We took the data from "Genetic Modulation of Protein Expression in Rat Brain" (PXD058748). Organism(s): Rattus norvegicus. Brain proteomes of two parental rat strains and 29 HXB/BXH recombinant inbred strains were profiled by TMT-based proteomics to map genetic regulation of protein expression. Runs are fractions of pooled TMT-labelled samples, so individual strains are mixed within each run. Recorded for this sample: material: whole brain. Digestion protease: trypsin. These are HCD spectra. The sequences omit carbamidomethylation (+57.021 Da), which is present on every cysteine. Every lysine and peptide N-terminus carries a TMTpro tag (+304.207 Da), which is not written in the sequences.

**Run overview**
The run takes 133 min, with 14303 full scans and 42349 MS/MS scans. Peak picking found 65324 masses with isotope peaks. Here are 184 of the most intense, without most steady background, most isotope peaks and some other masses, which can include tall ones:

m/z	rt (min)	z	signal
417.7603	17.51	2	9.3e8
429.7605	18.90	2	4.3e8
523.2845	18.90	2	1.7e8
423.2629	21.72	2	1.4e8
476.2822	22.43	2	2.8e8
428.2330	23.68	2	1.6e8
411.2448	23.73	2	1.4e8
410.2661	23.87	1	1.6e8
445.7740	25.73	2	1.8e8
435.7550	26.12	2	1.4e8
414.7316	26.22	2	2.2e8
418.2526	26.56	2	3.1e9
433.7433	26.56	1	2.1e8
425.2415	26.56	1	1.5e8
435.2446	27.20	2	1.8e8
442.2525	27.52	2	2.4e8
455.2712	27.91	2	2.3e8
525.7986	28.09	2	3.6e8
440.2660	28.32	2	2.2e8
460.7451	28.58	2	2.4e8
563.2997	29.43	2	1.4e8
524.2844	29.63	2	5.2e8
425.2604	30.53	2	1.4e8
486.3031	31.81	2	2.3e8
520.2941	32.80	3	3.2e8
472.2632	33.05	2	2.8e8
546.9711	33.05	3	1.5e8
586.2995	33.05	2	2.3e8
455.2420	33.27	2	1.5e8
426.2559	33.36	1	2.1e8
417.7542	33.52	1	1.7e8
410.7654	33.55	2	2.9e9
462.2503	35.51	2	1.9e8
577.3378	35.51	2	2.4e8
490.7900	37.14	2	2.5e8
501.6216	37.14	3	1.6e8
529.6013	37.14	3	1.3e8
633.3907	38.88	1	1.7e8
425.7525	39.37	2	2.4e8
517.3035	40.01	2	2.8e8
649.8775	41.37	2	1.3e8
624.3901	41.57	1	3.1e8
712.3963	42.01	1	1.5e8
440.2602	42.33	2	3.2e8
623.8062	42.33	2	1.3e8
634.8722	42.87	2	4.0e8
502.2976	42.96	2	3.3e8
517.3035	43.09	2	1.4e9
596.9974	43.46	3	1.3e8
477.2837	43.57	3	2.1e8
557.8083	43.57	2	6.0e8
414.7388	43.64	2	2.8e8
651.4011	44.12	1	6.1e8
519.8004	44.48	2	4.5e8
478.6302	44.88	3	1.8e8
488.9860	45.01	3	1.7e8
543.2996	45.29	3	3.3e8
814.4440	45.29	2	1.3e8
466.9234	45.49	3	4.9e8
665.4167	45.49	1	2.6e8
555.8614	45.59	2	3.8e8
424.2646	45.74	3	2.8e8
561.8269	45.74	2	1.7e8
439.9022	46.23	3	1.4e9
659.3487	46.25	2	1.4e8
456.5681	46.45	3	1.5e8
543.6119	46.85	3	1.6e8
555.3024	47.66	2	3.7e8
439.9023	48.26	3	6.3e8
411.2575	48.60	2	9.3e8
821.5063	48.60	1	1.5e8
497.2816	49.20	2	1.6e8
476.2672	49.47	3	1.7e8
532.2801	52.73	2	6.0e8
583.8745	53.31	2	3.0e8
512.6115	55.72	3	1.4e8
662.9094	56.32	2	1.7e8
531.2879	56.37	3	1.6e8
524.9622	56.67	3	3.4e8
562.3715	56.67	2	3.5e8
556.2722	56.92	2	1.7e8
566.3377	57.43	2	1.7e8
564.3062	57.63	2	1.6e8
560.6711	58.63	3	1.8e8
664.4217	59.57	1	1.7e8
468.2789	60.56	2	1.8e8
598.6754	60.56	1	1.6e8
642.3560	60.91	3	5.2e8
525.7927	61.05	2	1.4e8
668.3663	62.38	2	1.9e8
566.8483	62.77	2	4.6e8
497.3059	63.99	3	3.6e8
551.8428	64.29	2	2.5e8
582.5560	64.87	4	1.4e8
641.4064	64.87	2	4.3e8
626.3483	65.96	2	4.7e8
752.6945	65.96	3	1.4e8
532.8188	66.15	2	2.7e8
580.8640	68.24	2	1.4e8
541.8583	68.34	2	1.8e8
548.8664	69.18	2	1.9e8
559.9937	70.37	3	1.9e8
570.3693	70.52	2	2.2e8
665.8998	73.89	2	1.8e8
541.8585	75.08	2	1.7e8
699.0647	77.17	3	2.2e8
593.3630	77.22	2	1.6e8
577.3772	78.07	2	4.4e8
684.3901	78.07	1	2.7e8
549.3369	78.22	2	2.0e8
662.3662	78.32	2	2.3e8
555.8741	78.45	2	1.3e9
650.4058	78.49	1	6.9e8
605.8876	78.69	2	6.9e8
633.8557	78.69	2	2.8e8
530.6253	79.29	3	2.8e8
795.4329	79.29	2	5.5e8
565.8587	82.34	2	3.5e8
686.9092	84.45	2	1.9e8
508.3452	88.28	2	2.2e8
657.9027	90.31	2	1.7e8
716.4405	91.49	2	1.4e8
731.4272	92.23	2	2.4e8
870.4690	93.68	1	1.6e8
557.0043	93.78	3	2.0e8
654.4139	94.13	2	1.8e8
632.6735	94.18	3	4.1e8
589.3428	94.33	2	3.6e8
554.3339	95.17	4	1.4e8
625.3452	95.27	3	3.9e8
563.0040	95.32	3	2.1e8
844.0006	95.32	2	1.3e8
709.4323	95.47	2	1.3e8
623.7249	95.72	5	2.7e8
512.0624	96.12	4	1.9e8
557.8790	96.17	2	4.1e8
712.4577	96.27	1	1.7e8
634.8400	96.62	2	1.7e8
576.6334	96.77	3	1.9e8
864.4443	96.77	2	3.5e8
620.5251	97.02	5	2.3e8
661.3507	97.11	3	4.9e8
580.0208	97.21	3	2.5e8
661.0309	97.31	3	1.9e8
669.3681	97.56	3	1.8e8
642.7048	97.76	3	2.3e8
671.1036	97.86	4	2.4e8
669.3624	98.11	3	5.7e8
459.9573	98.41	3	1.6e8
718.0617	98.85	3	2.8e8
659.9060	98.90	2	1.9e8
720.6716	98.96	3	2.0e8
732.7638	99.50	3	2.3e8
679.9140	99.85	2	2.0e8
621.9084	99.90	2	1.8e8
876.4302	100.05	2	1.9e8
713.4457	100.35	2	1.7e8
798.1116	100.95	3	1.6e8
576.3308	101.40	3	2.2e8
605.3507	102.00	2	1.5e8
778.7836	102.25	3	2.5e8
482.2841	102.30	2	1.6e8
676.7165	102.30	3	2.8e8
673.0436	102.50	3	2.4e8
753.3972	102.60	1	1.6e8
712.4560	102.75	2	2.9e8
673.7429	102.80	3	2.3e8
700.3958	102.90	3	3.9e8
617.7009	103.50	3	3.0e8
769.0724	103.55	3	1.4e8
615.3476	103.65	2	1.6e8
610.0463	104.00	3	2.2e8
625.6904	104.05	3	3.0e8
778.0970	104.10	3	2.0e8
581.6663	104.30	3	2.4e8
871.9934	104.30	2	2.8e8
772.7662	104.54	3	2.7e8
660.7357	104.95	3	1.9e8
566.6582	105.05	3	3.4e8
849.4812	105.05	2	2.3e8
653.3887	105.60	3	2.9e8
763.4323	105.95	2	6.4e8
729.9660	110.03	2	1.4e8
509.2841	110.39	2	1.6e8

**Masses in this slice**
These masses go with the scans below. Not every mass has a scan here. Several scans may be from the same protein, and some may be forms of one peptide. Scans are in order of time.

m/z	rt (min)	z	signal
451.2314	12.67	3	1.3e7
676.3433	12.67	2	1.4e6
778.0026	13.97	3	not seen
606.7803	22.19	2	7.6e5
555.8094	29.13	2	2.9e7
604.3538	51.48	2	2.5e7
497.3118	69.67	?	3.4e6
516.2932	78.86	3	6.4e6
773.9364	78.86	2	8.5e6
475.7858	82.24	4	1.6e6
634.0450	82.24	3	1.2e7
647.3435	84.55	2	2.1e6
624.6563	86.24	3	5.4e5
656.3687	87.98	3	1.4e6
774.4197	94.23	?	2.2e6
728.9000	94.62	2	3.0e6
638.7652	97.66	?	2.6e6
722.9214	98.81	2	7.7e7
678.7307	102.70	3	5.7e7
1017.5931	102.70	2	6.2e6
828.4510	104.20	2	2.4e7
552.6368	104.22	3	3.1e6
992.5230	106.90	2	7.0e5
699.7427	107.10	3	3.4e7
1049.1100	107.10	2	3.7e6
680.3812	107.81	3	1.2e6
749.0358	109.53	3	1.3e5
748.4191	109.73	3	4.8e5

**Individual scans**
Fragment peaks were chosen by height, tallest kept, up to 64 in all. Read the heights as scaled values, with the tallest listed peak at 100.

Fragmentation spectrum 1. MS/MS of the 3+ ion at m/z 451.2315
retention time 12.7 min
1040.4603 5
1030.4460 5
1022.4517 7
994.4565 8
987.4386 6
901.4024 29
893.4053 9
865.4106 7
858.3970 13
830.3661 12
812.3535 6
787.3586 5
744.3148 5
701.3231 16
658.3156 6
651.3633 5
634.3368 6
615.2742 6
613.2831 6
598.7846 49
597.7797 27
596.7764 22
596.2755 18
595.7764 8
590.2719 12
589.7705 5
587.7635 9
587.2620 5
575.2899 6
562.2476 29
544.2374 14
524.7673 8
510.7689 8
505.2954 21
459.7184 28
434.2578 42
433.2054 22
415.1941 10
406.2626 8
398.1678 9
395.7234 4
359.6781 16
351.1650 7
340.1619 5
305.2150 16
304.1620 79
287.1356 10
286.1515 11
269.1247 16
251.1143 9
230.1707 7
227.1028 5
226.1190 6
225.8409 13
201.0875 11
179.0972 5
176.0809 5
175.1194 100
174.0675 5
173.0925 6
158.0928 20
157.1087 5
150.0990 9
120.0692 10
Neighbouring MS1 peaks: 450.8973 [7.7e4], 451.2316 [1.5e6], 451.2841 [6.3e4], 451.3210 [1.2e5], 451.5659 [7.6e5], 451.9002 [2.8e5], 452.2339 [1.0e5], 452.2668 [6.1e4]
Fragment assignments:
175.1194	y1
304.1620	y2
434.2578	b1
562.2476	y4
901.4024	y7-17
459.7184	y7^2+
433.2054	y3
505.2954	b2
158.0928	y1-17
359.6781	y5^2+
701.3231	y5-17
305.2150	intact tag
544.2374	y4-18
830.3661	y6-17
201.0875	int. AE
286.1515	y2-18
287.1356	y2-17
415.1941	y3-18
406.2626	a1
524.7673	b6^2+
351.1650	y5-17^2+
634.3368	b3
173.0925	int. AE-28
157.1087	y1-18
395.7234	b4^2+
Sequence: EAEREEER, 99%

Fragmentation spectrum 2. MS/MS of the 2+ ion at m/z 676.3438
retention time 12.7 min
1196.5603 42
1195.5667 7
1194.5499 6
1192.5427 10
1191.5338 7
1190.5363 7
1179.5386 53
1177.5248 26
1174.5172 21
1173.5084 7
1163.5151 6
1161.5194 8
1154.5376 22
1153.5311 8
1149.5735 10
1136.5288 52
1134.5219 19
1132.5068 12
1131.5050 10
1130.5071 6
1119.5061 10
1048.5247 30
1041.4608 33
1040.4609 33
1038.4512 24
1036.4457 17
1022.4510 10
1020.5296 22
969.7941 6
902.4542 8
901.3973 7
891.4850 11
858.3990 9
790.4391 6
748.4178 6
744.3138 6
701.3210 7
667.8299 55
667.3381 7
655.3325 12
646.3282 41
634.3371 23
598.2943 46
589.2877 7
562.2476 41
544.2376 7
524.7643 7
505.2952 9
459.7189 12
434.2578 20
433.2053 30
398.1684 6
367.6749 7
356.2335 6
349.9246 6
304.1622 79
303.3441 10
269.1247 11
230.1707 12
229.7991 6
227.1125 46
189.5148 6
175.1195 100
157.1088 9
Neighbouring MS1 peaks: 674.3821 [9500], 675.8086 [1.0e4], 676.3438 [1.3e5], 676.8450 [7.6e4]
The same neutral mass as scan 1, at another charge and at about the same time. Shared peaks include that scan's b2, b3, b6^2+, y1, y2, y3, y4 and y7^2+.
Fragment assignments:
175.1195	y1
304.1622	y2
667.8299	precursor-17^2+
562.2476	y4
1048.5247	b6
433.2053	y3
634.3371	b3
1020.5296	a6
434.2578	b1
459.7189	y7^2+
505.2952	b2
157.1088	y1-18
902.4542	b5-17
701.3210	y5-17
667.3381	precursor-18^2+
901.3973	y7-17
589.2877	b7^2+
524.7643	b6^2+
544.2376	y4-18
790.4391	b4
Sequence: EAEREEER, 99%

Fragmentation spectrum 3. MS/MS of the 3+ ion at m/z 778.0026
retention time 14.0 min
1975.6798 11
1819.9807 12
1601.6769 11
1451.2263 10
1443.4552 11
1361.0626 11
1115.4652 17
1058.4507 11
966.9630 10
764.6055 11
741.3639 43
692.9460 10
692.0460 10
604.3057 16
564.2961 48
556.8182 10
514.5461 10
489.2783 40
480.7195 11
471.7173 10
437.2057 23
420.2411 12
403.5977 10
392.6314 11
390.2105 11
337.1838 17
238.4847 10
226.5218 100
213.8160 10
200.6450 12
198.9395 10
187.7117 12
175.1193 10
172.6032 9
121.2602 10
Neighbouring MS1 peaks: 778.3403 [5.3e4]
Fragment assignments:
564.2961	b3
741.3639	y6
489.2783	y4
437.2057	b6^2+
1115.4652	y10
604.3057	y5
420.2411	b1
390.2105	y3
480.7195	b7^2+
1058.4507	y9
175.1193	y1
471.7173	b7-18^2+
Sequence: DSGHGDSEQGDSDHDVTNR, 90%

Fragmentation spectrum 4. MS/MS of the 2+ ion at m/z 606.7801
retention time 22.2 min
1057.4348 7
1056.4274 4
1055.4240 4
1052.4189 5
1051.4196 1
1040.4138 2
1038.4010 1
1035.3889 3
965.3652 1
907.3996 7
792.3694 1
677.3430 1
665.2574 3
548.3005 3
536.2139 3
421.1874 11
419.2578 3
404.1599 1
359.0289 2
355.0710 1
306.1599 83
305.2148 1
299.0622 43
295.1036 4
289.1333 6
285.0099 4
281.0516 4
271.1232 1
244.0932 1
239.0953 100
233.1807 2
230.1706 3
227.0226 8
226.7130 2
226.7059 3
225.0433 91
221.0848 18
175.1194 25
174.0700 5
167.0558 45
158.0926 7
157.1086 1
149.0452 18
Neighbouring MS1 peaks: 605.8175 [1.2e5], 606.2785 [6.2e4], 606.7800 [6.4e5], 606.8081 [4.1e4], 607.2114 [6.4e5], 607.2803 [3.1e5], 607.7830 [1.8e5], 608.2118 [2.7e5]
Fragment assignments:
306.1599	y2
175.1194	y1
421.1874	y3
907.3996	b5
158.0926	y1-17
289.1333	y2-17
536.2139	y4
665.2574	y5
419.2578	b1
548.3005	b2
792.3694	b4
305.2148	intact tag
677.3430	b3
157.1086	y1-18
404.1599	y3-17
Sequence: NEEDDMR, 99%

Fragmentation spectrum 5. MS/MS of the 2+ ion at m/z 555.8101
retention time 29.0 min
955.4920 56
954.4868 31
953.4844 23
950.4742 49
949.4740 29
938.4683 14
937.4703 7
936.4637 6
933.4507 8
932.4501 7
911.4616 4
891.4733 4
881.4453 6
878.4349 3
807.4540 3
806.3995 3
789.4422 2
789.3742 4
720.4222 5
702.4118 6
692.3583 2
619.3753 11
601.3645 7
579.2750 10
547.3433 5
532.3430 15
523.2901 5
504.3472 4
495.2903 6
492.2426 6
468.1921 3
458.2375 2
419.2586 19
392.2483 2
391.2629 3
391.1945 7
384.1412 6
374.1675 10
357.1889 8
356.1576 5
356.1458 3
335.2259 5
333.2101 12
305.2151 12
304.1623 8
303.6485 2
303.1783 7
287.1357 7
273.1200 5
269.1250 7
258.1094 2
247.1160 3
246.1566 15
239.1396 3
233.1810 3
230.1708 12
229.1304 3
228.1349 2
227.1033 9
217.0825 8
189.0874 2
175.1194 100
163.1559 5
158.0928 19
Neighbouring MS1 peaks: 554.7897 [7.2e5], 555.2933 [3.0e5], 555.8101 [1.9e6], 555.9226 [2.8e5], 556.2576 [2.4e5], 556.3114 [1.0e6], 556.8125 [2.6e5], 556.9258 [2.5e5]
Fragment assignments:
175.1194	y1
158.0928	y1-17
419.2586	b1
532.3430	b2
305.2151	intact tag
619.3753	b3
579.2750	y5
374.1675	y3-17
304.1623	y2
287.1357	y2-17
391.1945	y3
601.3645	b3-18
702.4118	b4-18
492.2426	y4
720.4222	b4
504.3472	a2
807.4540	b5
391.2629	a1
789.4422	b5-18
692.3583	y6
Sequence: NLSTSER, 99%

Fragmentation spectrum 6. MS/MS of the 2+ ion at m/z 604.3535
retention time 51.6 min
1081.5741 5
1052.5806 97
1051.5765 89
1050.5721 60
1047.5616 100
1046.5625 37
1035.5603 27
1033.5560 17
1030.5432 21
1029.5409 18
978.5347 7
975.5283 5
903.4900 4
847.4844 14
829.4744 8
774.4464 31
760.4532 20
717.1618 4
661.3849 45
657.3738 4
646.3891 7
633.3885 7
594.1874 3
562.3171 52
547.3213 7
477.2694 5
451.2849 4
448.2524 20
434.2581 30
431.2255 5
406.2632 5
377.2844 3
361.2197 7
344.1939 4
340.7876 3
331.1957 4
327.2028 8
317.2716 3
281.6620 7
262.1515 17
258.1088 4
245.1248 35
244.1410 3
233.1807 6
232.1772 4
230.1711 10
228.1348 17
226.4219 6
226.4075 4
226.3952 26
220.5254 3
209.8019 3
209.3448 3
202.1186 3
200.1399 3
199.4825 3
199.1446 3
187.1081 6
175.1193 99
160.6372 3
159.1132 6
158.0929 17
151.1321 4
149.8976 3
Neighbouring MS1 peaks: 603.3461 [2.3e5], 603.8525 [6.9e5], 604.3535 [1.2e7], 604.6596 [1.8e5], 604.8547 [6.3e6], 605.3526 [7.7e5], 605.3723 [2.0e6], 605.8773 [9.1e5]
Fragment assignments:
175.1193	y1
562.3171	b2
661.3849	b3
245.1248	y2-17
774.4464	y7
434.2581	b1
760.4532	b4
448.2524	y4
158.0929	y1-17
262.1515	y2
847.4844	b5
829.4744	b5-18
327.2028	int. QVV
361.2197	y3
547.3213	y5
633.3885	a3
646.3891	y6
406.2632	a1
431.2255	y4-17
344.1939	y3-17
244.1410	y2-18
Sequence: EQVVSVSR, 99%

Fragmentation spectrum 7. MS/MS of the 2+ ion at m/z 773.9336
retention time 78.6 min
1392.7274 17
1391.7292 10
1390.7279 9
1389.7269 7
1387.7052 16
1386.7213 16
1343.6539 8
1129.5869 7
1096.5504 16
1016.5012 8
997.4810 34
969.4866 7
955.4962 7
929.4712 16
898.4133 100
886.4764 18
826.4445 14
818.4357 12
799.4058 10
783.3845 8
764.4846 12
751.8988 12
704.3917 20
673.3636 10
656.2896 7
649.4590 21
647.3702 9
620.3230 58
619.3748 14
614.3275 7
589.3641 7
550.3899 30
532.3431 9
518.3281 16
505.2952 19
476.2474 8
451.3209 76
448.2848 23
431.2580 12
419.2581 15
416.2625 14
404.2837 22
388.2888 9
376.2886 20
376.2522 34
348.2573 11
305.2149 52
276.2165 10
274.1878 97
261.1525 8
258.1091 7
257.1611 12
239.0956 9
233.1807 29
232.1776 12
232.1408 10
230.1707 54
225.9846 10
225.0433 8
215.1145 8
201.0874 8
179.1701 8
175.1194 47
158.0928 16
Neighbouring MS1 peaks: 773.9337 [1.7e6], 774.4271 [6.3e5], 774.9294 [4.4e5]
Fragment assignments:
898.4133	b5
451.3209	y1
620.3230	b3
305.2149	intact tag
376.2522	b1
997.4810	b6
550.3899	y2
649.4590	y3
505.2952	b2
1096.5504	b7
764.4846	y4
348.2573	a1
783.3845	b4
969.4866	a6
Sequence: AEDYDVVK, 99%

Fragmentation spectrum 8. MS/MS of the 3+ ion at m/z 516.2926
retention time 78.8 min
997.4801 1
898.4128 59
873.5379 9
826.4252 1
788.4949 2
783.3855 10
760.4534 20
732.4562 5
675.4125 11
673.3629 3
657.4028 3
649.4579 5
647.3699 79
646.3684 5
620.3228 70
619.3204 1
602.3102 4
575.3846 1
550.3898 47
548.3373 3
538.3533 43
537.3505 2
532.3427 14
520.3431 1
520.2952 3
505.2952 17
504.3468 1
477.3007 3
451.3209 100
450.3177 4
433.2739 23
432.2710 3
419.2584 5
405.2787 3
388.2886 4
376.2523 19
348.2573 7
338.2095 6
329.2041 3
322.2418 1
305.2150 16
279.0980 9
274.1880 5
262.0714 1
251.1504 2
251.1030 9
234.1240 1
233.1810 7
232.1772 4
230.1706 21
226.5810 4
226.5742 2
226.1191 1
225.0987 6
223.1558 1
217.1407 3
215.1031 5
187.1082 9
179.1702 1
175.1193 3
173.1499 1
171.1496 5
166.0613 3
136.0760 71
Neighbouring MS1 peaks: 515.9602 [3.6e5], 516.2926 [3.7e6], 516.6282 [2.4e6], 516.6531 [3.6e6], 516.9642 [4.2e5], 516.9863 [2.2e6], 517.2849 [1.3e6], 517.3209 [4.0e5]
Same neutral mass as scan 7, at another charge and at about the same time. Recurring here: that scan's b2, b3, b4, b5, b6, y1, y2 and y3.
Fragment assignments:
451.3209	y1
136.0760	Y immonium
620.3228	b3
898.4128	b5
550.3898	y2
376.2523	b1
505.2952	b2
305.2150	intact tag
783.3855	b4
279.0980	int. DY
187.1082	int. DV-28
251.1030	int. DY-28
348.2573	a1
649.4579	y3
215.1031	int. DV
602.3102	b3-18
477.3007	a2
997.4801	b6
Sequence: AEDYDVVK, 99%

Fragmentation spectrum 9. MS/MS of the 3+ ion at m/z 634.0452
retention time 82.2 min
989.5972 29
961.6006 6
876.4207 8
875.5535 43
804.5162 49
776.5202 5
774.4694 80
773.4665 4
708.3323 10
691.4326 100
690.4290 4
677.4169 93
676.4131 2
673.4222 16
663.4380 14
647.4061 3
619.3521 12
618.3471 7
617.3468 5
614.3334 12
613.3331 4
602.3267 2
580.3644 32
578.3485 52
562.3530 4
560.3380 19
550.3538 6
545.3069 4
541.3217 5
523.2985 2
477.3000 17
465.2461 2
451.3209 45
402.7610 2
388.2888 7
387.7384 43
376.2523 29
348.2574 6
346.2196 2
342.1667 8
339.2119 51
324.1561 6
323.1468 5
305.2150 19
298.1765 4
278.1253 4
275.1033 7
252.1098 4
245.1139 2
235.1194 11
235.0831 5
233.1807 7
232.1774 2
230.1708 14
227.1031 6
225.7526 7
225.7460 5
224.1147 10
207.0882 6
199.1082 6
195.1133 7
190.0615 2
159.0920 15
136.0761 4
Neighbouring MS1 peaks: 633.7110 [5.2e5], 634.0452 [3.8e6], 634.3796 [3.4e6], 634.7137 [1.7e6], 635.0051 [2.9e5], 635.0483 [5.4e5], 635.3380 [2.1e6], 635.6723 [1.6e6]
Fragment assignments:
691.4326	b4
677.4169	y3
774.4694	y4
578.3485	b3
339.2119	y3^2+
804.5162	b5
451.3209	y1
387.7384	y4^2+
875.5535	b6
580.3644	y2
989.5972	b7
376.2523	b1
560.3380	b3-18
305.2150	intact tag
477.3000	b2
673.4222	b4-18
663.4380	a4
235.1194	int. HP
224.1147	int. NH-28
195.1133	int. PP
227.1031	int. PE
348.2574	a1
324.1561	int. PPE
199.1082	int. PE-28
550.3538	a3
961.6006	a7
776.5202	a5
323.1468	int. ANH
562.3530	y2-18
252.1098	int. NH
Sequence: ATTLIANHPPEK, 99%

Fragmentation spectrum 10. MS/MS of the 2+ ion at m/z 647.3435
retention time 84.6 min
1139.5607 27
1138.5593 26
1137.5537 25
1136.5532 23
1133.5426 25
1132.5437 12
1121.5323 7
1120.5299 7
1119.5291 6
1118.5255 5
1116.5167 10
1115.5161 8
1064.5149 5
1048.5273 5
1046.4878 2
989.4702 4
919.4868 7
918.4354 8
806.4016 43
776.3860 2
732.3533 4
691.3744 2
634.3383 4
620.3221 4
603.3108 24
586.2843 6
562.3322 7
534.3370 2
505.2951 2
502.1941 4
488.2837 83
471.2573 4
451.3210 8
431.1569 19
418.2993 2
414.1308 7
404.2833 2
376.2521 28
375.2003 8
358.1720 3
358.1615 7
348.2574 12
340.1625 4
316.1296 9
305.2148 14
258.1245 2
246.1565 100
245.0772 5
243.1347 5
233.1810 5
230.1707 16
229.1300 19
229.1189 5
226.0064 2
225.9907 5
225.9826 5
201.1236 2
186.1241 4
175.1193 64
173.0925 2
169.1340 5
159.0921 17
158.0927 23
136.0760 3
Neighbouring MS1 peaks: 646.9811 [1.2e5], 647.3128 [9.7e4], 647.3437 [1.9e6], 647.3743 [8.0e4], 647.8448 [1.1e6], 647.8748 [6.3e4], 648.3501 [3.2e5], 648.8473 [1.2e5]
Fragment assignments:
246.1565	y2
488.2837	y4
175.1193	y1
806.4016	b4
376.2521	b1
603.3108	y5
158.0927	y1-17
229.1300	y2-17
431.1569	int. WED
159.0921	W immonium
305.2148	intact tag
348.2574	a1
316.1296	int. WE
375.2003	y3
918.4354	y7
919.4868	b5
562.3322	b2
358.1615	int. EDL
586.2843	y5-17
243.1347	int. LE
229.1189	int. DL
245.0772	int. ED
1048.5273	b6
471.2573	y4-17
732.3533	y6
358.1720	y3-17
201.1236	int. DL-28
691.3744	b3
534.3370	a2
Sequence: AWEDLEAR, 99%

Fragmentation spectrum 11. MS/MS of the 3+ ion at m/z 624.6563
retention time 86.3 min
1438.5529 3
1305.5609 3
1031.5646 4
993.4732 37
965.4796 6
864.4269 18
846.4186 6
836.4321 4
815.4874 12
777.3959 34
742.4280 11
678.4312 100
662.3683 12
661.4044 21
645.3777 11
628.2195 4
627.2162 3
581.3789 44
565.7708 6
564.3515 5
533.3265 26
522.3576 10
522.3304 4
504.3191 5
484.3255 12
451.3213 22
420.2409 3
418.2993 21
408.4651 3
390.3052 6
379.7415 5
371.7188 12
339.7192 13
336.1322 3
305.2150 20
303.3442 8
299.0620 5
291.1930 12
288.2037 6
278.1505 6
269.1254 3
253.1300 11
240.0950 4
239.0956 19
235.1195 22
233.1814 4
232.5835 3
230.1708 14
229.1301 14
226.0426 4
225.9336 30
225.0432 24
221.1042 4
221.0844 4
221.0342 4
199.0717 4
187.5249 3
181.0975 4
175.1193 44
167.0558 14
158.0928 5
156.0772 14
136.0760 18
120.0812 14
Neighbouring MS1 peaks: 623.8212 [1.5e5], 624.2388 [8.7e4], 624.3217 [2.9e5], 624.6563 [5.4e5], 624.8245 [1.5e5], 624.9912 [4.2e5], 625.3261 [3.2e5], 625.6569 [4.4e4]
Fragment assignments:
678.4312	y6-64
581.3789	y5-64
175.1193	y1
993.4732	b6
777.3959	b4
533.3265	b2
418.2993	b1
305.2150	intact tag
864.4269	b5
339.7192	y6-64^2+
484.3255	y4-64
815.4874	y7-64
662.3683	b3
371.7188	y6^2+
742.4280	y6
645.3777	y5
965.4796	a6
288.2037	y2
846.4186	b5-18
565.7708	b7^2+
390.3052	a1
158.0928	y1-17
836.4321	a5
1031.5646	y9-64
Sequence: LDEDSEHPPM(+15.99)ILR, 99%

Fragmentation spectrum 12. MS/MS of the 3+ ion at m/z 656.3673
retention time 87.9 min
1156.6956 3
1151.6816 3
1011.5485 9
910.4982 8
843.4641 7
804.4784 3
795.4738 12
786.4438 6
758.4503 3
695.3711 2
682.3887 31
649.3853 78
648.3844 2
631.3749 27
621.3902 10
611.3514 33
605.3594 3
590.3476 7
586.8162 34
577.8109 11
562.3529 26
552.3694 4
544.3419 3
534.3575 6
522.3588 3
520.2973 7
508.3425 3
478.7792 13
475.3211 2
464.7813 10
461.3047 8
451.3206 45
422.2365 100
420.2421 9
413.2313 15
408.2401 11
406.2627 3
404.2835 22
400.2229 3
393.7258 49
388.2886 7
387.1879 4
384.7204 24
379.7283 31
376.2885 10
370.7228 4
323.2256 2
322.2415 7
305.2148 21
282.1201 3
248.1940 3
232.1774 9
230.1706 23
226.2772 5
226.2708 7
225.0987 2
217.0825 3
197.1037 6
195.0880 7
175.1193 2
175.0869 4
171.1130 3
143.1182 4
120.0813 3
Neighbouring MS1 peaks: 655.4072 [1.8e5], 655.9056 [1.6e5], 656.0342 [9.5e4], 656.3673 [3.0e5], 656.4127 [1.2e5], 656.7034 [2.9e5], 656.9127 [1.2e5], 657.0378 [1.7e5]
Fragment assignments:
422.2365	b6^2+
649.3853	b4
393.7258	b5^2+
451.3206	y1
586.8162	b9^2+
611.3514	y2
682.3887	y3
631.3749	b4-18
562.3529	b3
384.7204	b5-18^2+
404.2835	b1
305.2148	intact tag
413.2313	b6-18^2+
478.7792	b7^2+
795.4738	y4
577.8109	b9-18^2+
621.3902	a4
376.2885	a1
1011.5485	y6
910.4982	y5
461.3047	b2
843.4641	b6
195.0880	int. HG
520.2973	b8-18^2+
534.3575	a3
786.4438	b5
197.1037	int. SH-28
143.1182	int. GI-28
387.1879	int. GITD
171.1130	int. GI
544.3419	b3-18
282.1201	int. SHG
217.0825	int. TD
758.4503	a5
225.0987	int. SH
Sequence: VGTSHGITDLACK, 99%

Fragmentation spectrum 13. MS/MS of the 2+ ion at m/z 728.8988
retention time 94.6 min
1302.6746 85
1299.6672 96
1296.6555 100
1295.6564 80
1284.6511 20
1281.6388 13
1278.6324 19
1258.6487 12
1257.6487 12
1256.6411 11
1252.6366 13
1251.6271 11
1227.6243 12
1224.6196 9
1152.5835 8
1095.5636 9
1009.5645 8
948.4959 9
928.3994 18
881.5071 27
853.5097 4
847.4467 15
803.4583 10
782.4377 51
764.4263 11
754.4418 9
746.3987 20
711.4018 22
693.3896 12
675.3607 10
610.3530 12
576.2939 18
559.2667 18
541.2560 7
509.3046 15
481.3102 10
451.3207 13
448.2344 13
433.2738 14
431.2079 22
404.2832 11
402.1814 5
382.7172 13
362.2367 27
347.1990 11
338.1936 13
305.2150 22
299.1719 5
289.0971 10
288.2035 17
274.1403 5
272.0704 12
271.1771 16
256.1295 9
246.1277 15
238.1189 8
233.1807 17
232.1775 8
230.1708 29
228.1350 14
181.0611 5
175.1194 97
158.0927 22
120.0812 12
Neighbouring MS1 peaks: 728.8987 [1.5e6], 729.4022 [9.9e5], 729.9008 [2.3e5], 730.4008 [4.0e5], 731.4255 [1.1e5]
Fragment assignments:
175.1194	y1
782.4377	b5
881.5071	b6
362.2367	b1
711.4018	b4
431.2079	y3-17
158.0927	y1-17
305.2150	intact tag
746.3987	y6
576.2939	y4
559.2667	y4-17
288.2035	y2
271.1771	y2-17
509.3046	b2
847.4467	y7
448.2344	y3
120.0812	F immonium
610.3530	b3
693.3896	b4-18
764.4263	b5-18
481.3102	a2
675.3607	y5
256.1295	int. TTA-18
948.4959	y8
1095.5636	y9
754.4418	a5
1009.5645	b7
299.1719	int. AVQ
274.1403	int. TTA
402.1814	int. QCL
853.5097	a6
Sequence: GFTTAVQCLR, 99%

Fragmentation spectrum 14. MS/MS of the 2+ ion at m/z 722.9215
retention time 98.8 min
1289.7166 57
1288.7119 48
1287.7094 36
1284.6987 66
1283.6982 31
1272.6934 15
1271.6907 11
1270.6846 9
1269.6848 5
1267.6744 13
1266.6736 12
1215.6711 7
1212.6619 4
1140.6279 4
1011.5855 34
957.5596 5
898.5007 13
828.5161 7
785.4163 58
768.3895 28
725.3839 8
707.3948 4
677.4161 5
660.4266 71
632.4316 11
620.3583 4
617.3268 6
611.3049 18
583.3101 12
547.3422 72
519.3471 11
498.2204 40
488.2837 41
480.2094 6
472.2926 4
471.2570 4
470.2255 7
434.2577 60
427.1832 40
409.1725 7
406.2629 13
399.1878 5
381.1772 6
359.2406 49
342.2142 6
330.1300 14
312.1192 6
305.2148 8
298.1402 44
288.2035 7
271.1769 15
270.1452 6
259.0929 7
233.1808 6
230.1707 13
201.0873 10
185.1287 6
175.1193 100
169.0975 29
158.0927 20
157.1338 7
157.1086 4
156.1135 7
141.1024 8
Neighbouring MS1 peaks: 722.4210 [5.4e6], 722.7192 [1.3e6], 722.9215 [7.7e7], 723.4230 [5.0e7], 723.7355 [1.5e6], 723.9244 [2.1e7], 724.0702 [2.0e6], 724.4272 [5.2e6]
Fragment assignments:
175.1193	y1
547.3422	b2
660.4266	b3
434.2577	b1
785.4163	y7
359.2406	y3
298.1402	int. PAE
488.2837	y4
427.1832	int. PAEE
498.2204	int. PAEEA
1011.5855	y9
169.0975	int. PA
768.3895	y7-17
158.0927	y1-17
611.3049	int. PAEEAL
271.1769	y2-17
330.1300	int. AEE
406.2629	a1
898.5007	y8
519.3471	a2
632.4316	a3
201.0873	int. AE
305.2148	intact tag
141.1024	int. PA-28
288.2035	y2
157.1338	int. AL-28
828.5161	b5
259.0929	int. EE
185.1287	int. AL
617.3268	y5
312.1192	int. AEE-18
342.2142	y3-17
957.5596	b6
471.2570	y4-17
157.1086	y1-18
Sequence: ELIPAEEALR, 99%

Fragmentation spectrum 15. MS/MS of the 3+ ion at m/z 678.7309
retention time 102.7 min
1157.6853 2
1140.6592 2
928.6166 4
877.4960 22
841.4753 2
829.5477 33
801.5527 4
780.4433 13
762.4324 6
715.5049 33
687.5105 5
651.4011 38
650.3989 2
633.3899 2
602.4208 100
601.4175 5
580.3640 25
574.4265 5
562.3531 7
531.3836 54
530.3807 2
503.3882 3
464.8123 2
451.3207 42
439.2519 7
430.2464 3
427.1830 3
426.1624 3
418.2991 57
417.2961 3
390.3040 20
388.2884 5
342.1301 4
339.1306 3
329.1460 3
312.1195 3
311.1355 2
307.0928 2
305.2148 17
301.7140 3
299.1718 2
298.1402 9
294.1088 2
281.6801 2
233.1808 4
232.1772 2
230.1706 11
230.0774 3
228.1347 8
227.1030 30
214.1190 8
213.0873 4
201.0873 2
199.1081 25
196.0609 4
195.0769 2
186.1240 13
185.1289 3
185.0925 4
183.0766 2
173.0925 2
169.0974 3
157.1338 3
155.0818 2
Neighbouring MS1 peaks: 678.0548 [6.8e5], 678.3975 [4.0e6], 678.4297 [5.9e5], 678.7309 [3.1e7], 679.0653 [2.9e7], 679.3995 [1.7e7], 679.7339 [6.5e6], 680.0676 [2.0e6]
Fragment assignments:
602.4208	b3
418.2991	b1
531.3836	b2
451.3207	y1
651.4011	y3
829.5477	b5
715.5049	b4
227.1030	int. PE
580.3640	y2
199.1081	int. PE-28
877.4960	y5
390.3040	a1
305.2148	intact tag
780.4433	y4
186.1240	int. NV-28
298.1402	int. PEA
214.1190	int. NV
228.1347	int. IN
562.3531	y2-18
439.2519	y5^2+
762.4324	y4-18
687.5105	a4
574.4265	a3
801.5527	a5
185.0925	int. DP-28
213.0873	int. DP
928.6166	b6
342.1301	int. DPE
230.0774	int. ND
157.1338	int. IA-28
503.3882	a2
329.1460	int. VND
430.2464	y5-18^2+
185.1289	int. IA
427.1830	int. PEAE
299.1718	int. AIN
1157.6853	b8
173.0925	int. EA-28
201.0873	int. EA
183.0766	int. EA-18
1140.6592	b8-17
633.3899	y3-18
281.6801	y2-18^2+
Sequence: IIAINVNDPEAEK, 99%

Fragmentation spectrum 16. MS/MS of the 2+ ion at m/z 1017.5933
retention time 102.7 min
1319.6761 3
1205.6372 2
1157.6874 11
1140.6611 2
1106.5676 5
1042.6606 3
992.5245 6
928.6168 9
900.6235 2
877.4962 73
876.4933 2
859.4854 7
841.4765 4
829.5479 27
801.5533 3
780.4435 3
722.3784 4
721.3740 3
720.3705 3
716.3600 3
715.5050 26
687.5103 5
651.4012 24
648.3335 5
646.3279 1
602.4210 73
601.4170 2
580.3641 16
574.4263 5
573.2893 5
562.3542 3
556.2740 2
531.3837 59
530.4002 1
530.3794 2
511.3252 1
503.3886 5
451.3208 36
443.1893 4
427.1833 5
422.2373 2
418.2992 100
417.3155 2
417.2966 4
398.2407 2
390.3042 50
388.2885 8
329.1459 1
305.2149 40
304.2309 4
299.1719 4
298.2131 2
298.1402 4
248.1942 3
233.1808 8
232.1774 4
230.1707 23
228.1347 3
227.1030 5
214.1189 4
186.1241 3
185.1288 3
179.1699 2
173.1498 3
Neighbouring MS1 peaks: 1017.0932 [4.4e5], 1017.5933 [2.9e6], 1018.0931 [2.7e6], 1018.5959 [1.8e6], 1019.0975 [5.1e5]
The same neutral mass as scan 15, in a different charge state and at about the same time. The peaks in common include that scan's b5, b6, b8, y1, y2, y3, y4 and y5.
Fragment assignments:
418.2992	b1
877.4962	y5
602.4210	b3
531.3837	b2
390.3042	a1
305.2149	intact tag
451.3208	y1
829.5479	b5
715.5050	b4
651.4012	y3
580.3641	y2
1157.6874	b8
928.6168	b6
859.4854	y5-18
992.5245	y6
687.5103	a4
1106.5676	y7
574.4263	a3
503.3886	a2
227.1030	int. PE
427.1833	int. PEAE
298.1402	int. PEA
443.1893	int. NVND
214.1189	int. NV
299.1719	int. AIN
780.4435	y4
801.5533	a5
562.3542	y2-18
1042.6606	b7
228.1347	int. IN
1319.6761	y9
186.1241	int. NV-28
185.1288	int. IA
398.2407	int. AINV
1205.6372	y8
1140.6611	b8-17
900.6235	a6
298.2131	int. IAI
329.1459	int. VND
Sequence: IIAINVNDPEAEK, 99%

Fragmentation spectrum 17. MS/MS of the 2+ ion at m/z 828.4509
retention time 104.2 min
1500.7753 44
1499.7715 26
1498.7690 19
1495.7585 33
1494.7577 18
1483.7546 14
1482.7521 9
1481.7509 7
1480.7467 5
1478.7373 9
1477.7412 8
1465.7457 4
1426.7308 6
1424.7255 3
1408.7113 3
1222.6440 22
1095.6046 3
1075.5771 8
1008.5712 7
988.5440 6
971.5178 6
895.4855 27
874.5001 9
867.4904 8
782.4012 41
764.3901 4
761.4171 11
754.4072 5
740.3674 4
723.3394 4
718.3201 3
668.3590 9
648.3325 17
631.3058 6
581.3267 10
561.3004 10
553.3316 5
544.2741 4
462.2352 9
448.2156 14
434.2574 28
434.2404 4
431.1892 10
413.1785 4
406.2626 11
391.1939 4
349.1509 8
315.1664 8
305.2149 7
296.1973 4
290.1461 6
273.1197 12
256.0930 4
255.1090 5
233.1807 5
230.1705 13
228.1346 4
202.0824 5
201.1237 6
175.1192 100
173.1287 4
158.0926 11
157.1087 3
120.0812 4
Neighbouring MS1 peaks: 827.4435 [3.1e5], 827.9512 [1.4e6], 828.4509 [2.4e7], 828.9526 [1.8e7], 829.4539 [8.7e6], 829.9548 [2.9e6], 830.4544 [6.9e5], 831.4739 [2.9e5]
Fragment assignments:
175.1192	y1
782.4012	b4
434.2574	b1
895.4855	b5
1222.6440	y11
648.3325	y6
448.2156	y4
273.1197	y2-17
406.2626	a1
761.4171	y7
158.0926	y1-17
431.1892	y4-17
561.3004	y5
581.3267	b2
668.3590	b3
462.2352	int. FSNL
874.5001	y8
1075.5771	y10
867.4904	a5
315.1664	int. SNL
349.1509	int. FSN
305.2149	intact tag
1008.5712	b6
631.3058	y6-17
290.1461	y2
971.5178	y9-17
201.1237	int. IS
988.5440	y9
754.4072	a4
202.0824	int. SN
553.3316	a2
120.0812	F immonium
173.1287	int. IS-28
764.3901	b4-18
391.1939	y3
544.2741	y5-17
228.1346	int. NL
157.1087	y1-18
1095.6046	b7
Sequence: EFSNLISLGTDR, 99%

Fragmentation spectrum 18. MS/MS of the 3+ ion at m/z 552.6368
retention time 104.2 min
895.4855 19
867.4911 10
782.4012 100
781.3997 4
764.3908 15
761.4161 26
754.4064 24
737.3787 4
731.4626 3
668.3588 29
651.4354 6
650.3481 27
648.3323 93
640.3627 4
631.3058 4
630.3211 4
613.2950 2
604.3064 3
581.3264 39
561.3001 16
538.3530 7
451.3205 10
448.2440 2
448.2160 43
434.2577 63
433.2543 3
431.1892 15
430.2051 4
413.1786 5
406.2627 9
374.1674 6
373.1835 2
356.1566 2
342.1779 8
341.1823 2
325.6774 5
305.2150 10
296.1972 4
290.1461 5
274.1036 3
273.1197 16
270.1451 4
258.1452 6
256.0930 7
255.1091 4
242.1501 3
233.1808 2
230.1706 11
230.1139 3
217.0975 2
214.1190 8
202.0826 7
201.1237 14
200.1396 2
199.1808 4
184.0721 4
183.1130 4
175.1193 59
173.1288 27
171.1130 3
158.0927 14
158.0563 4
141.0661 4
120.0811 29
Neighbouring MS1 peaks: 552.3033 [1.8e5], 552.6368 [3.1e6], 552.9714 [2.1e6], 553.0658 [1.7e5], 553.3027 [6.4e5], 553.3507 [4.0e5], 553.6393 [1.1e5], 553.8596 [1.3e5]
The same neutral mass as scan 17, at another charge and at about the same time. Recurring here: that scan's b4, b5, y1, y2, y4, y5, y6 and y7.
Fragment assignments:
782.4012	b4
648.3323	y6
434.2577	b1
175.1193	y1
448.2160	y4
581.3264	b2
668.3588	b3
120.0811	F immonium
173.1288	int. IS-28
650.3481	b3-18
761.4161	y7
754.4064	a4
895.4855	b5
273.1197	y2-17
561.3001	y5
431.1892	y4-17
764.3908	b4-18
201.1237	int. IS
158.0927	y1-17
867.4911	a5
305.2150	intact tag
406.2627	a1
202.0826	int. SN
256.0930	int. GTD-18
374.1674	y3-17
258.1452	int. SLG
290.1461	y2
430.2051	y4-18
640.3627	a3
184.0721	int. SN-18
631.3058	y6-17
630.3211	y6-18
183.1130	int. IS-18
171.1130	int. LG
274.1036	int. GTD
373.1835	y3-18
Sequence: EFSNLISLGTDR, 99%

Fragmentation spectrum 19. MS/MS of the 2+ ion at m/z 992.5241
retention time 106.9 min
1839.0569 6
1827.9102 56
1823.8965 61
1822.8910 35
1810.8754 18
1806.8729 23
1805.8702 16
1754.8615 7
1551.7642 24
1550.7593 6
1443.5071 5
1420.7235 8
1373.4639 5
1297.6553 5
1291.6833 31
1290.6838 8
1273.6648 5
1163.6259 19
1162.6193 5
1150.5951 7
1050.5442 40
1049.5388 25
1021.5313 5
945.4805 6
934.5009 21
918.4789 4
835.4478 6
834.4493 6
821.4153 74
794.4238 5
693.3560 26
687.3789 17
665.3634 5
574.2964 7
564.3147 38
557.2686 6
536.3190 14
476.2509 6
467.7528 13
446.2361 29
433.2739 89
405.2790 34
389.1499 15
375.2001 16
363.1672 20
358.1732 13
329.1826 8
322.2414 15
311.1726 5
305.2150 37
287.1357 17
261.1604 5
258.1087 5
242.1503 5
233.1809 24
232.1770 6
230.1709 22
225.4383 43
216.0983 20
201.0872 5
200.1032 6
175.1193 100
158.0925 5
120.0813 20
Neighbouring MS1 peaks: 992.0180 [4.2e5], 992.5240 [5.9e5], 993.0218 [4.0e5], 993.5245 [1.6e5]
Fragment assignments:
175.1193	y1
433.2739	b1
821.4153	b4
1050.5442	y9 M+1
564.3147	b2
305.2150	intact tag
405.2790	a1
1291.6833	y11 M+1
446.2361	y4
693.3560	b3
1049.5388	y9
1551.7642	y13 M+1
934.5009	b5
363.1672	int. SQF
216.0983	int. SQ
120.0813	F immonium
1163.6259	y10 M+1
287.1357	y2-17
687.3789	y6
375.2001	y3
389.1499	int. MEQ
536.3190	a2
358.1732	y3-17
1290.6838	y11
329.1826	int. QIS
574.2964	y5
557.2686	y5-17
1550.7593	y13
945.4805	y8-17
835.4478	y7 M+1
200.1032	int. QA
476.2509	int. ISQF
834.4493	y7
258.1087	int. EQ
1162.6193	y10
665.3634	a3
1021.5313	b6
201.0872	int. AE
311.1726	int. QIS-18
158.0925	y1-17
1273.6648	y11-17
261.1604	int. FL
242.1503	int. QI
Sequence: QMEQISQFLQAAER isolated at M+1, 90%

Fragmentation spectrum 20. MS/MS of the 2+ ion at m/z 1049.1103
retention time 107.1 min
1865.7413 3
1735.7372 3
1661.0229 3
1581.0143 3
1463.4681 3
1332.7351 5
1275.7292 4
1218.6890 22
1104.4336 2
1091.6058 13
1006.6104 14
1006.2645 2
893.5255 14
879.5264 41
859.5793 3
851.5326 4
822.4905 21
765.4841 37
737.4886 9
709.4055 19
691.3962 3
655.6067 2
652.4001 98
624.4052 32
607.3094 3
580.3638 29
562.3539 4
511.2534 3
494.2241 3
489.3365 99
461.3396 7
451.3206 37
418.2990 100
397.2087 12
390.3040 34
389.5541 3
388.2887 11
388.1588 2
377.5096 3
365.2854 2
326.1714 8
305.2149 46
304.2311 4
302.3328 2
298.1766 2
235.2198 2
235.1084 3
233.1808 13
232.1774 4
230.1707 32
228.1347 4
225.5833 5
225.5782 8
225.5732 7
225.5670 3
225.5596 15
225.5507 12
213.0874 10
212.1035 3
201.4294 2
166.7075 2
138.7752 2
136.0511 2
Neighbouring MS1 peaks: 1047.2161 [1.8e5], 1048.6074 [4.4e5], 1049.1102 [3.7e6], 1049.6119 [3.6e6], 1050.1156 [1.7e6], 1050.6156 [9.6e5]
Fragment assignments:
418.2990	b1
489.3365	b2
652.4001	b3
305.2149	intact tag
879.5264	b5
765.4841	b4
451.3206	y1
390.3040	a1
624.4052	a3
580.3638	y2
1218.6890	y8
822.4905	y4
709.4055	y3
893.5255	y5
1006.6104	y6
1091.6058	b7
397.2087	int. PDLA
213.0874	int. PD
737.4886	a4
326.1714	int. PDL
461.3396	a2
1332.7351	y9
851.5326	a5
228.1347	int. IN
562.3539	y2-18
1275.7292	b9
691.3962	y3-18
212.1035	int. NP
235.1084	int. AY
Sequence: LAYINPDLALEEK, 99%

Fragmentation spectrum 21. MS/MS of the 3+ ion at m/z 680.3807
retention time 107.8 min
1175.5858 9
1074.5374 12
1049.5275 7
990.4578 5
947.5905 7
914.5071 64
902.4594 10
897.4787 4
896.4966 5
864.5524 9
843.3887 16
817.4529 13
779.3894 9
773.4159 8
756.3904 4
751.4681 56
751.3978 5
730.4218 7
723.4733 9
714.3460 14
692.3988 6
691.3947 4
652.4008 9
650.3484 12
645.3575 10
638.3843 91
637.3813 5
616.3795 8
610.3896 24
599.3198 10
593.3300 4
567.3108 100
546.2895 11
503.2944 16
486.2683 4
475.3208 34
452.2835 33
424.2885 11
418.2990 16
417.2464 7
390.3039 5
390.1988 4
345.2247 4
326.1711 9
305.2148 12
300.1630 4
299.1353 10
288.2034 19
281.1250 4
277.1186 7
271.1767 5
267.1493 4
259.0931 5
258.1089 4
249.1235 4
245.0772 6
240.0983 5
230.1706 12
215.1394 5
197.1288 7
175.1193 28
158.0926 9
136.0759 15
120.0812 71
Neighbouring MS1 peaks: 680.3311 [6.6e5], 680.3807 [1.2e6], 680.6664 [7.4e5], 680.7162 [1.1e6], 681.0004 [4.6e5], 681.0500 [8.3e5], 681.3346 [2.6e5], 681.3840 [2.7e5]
Fragment assignments:
638.3843	b3
914.5071	y9
751.4681	b4
475.3208	b2
175.1193	y1
610.3896	a3
288.2034	y2
418.2990	b1
503.2944	y5
136.0759	Y immonium
817.4529	y8
305.2148	intact tag
1074.5374	y10
299.1353	int. PSN
1175.5858	y11
864.5524	b5
158.0926	y1-17
723.4733	a4
616.3795	y6
730.4218	y7
947.5905	b6-18
197.1288	int. LT-18
896.4966	y9-18
271.1767	y2-17
215.1394	int. LT
390.3039	a1
897.4787	y9-17
281.1250	int. PSN-18
345.2247	y3
486.2683	y5-17
Sequence: LGYILTCPSNLGTGLR, 99%
Apparently also in the isolation window: FM(+15.99)DEFFEQVEEIR/3 at m/z 680.33, with y3 417.2464, y4 546.2895, b2 599.3198, y5 645.3575, b3 714.3460, y6 773.4159, b4 843.3887, y7 902.4594, b5 990.4578, y8 1049.5275

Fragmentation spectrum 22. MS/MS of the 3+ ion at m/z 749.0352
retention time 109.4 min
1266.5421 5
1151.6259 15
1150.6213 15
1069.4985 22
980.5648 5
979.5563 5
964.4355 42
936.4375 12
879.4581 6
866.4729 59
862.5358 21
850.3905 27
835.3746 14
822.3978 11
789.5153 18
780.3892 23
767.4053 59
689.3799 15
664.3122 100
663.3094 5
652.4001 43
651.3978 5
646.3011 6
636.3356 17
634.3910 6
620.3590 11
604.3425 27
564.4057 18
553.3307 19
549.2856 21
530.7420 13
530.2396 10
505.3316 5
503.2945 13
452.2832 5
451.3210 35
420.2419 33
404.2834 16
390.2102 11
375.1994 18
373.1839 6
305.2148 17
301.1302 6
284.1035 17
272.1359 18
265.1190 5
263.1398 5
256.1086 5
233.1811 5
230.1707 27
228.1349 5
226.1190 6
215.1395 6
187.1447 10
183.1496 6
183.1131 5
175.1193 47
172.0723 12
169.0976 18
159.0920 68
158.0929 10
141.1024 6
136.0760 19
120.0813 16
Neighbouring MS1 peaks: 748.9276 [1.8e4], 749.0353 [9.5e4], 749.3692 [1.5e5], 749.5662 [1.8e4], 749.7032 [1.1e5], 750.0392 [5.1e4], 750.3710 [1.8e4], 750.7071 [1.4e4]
Fragment assignments:
664.3122	b3
159.0920	W immonium
767.4053	y6
866.4729	y7
175.1193	y1
964.4355	b5
420.2419	b1
850.3905	b4
604.3425	y5
549.2856	b2
136.0760	Y immonium
272.1359	y2-17
375.1994	y6-18^2+
305.2148	intact tag
1151.6259	y10 M+1
1150.6213	y10
503.2945	y4
936.4375	a5
172.0723	int. GN
822.3978	a4
390.2102	y3
158.0929	y1-17
187.1447	int. TL-28
215.1395	int. TL
373.1839	y3-17
646.3011	b3-18
301.1302	int. WN
265.1190	int. YT
1266.5421	b8
263.1398	int. VY
228.1349	int. NI
980.5648	y8 M+1
979.5563	y8
Sequence: DEDWNMGNIVYTLTNR, 99%

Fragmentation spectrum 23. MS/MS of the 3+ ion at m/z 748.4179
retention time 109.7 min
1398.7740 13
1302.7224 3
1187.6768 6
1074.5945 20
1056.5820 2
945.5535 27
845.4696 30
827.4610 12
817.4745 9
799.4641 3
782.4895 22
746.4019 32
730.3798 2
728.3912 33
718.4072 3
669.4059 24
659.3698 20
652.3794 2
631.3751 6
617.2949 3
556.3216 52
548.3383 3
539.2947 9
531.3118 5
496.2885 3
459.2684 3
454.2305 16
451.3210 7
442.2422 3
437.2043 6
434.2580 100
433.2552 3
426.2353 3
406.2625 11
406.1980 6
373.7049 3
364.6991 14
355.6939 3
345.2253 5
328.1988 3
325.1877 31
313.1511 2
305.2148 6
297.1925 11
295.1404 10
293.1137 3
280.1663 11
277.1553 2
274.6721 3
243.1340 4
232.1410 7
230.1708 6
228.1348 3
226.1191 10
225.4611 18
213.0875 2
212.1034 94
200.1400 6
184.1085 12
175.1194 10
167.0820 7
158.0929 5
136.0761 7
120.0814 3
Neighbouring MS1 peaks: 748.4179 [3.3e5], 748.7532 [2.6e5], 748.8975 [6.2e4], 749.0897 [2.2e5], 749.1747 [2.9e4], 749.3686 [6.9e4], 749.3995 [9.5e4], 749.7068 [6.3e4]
Fragment assignments:
434.2580	b1
212.1034	int. PN
556.3216	y5
728.3912	b4-18
746.4019	b4
325.1877	int. PNI
845.4696	b5
945.5535	y8
669.4059	y6
782.4895	y7
659.3698	b3
1074.5945	y9
454.2305	int. PNIE
1398.7740	y12
827.4610	b5-18
184.1085	int. PN-28
406.2625	a1
295.1404	int. PQS-18
175.1194	y1
226.1191	int. PQ
539.2947	y5-17
817.4745	a5
136.0761	Y immonium
232.1410	y2
631.3751	a3
200.1400	int. NI-28
1187.6768	y10
305.2148	intact tag
406.1980	int. IEY
345.2253	y3
158.0929	y1-17
531.3118	b2
243.1340	int. IE
442.2422	y4-17
293.1137	int. EY
459.2684	y4
228.1348	int. NI
617.2949	int. PNIEY
328.1988	y3-17
718.4072	a4
313.1511	int. PQS
652.3794	y6-17
277.1553	int. YL
730.3798	int. PNIEYL
Sequence: EPQSVPNIEYLLPNIGR, 99%

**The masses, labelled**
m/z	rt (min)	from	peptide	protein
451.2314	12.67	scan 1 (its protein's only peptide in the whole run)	EAEREEER	Rbm25 (rests on one peptide)
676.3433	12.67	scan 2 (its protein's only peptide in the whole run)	EAEREEER	Rbm25 (rests on one peptide)
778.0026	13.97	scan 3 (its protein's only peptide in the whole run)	DSGHGDSEQGDSDHDVTNR	Pcdh10 (rests on one peptide)
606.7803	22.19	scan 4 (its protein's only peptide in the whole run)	NEEDDMR	Nucb1 (rests on one peptide)
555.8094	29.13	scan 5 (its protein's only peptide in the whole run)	NLSTSER	Gjc3 (rests on one peptide)
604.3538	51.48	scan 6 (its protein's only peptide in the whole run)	EQVVSVSR	Lamp2 (rests on one peptide)
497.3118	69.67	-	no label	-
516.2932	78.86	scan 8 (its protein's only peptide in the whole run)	AEDYDVVK	Rock2 (rests on one peptide)
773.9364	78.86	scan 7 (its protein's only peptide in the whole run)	AEDYDVVK	Rock2 (rests on one peptide)
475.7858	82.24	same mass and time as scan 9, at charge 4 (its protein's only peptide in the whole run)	ATTLIANHPPEK	Arsb (rests on one peptide)
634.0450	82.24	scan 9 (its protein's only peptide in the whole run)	ATTLIANHPPEK	Arsb (rests on one peptide)
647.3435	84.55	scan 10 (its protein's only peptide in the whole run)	AWEDLEAR	Cep170b (rests on one peptide)
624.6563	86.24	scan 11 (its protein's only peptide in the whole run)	LDEDSEHPPM(+15.99)ILR	Wipi2 (rests on one peptide)
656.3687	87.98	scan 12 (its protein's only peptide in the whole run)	VGTSHGITDLACK	Mettl27 (rests on one peptide)
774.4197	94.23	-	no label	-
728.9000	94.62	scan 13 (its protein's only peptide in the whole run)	GFTTAVQCLR	Agpat3 (rests on one peptide)
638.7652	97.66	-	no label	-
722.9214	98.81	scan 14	ELIPAEEALR	Plec
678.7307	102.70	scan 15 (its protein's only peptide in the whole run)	IIAINVNDPEAEK	Ppa2 (rests on one peptide)
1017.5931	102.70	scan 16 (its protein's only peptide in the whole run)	IIAINVNDPEAEK	Ppa2 (rests on one peptide)
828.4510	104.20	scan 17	EFSNLISLGTDR	Ppfia3
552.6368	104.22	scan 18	EFSNLISLGTDR	Ppfia3
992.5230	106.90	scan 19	QMEQISQFLQAAER isolated at M+1	Tagln2
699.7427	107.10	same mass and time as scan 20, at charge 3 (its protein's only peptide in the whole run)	LAYINPDLALEEK	Stip1 (rests on one peptide)
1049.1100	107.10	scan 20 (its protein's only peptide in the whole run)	LAYINPDLALEEK	Stip1 (rests on one peptide)
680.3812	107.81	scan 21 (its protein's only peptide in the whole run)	LGYILTCPSNLGTGLR	Ckb (or a close relative) (rests on one peptide)
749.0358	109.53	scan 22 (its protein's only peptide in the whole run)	DEDWNMGNIVYTLTNR	Gbe1 (rests on one peptide)
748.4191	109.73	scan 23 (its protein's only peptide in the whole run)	EPQSVPNIEYLLPNIGR	Arhgap23 (rests on one peptide)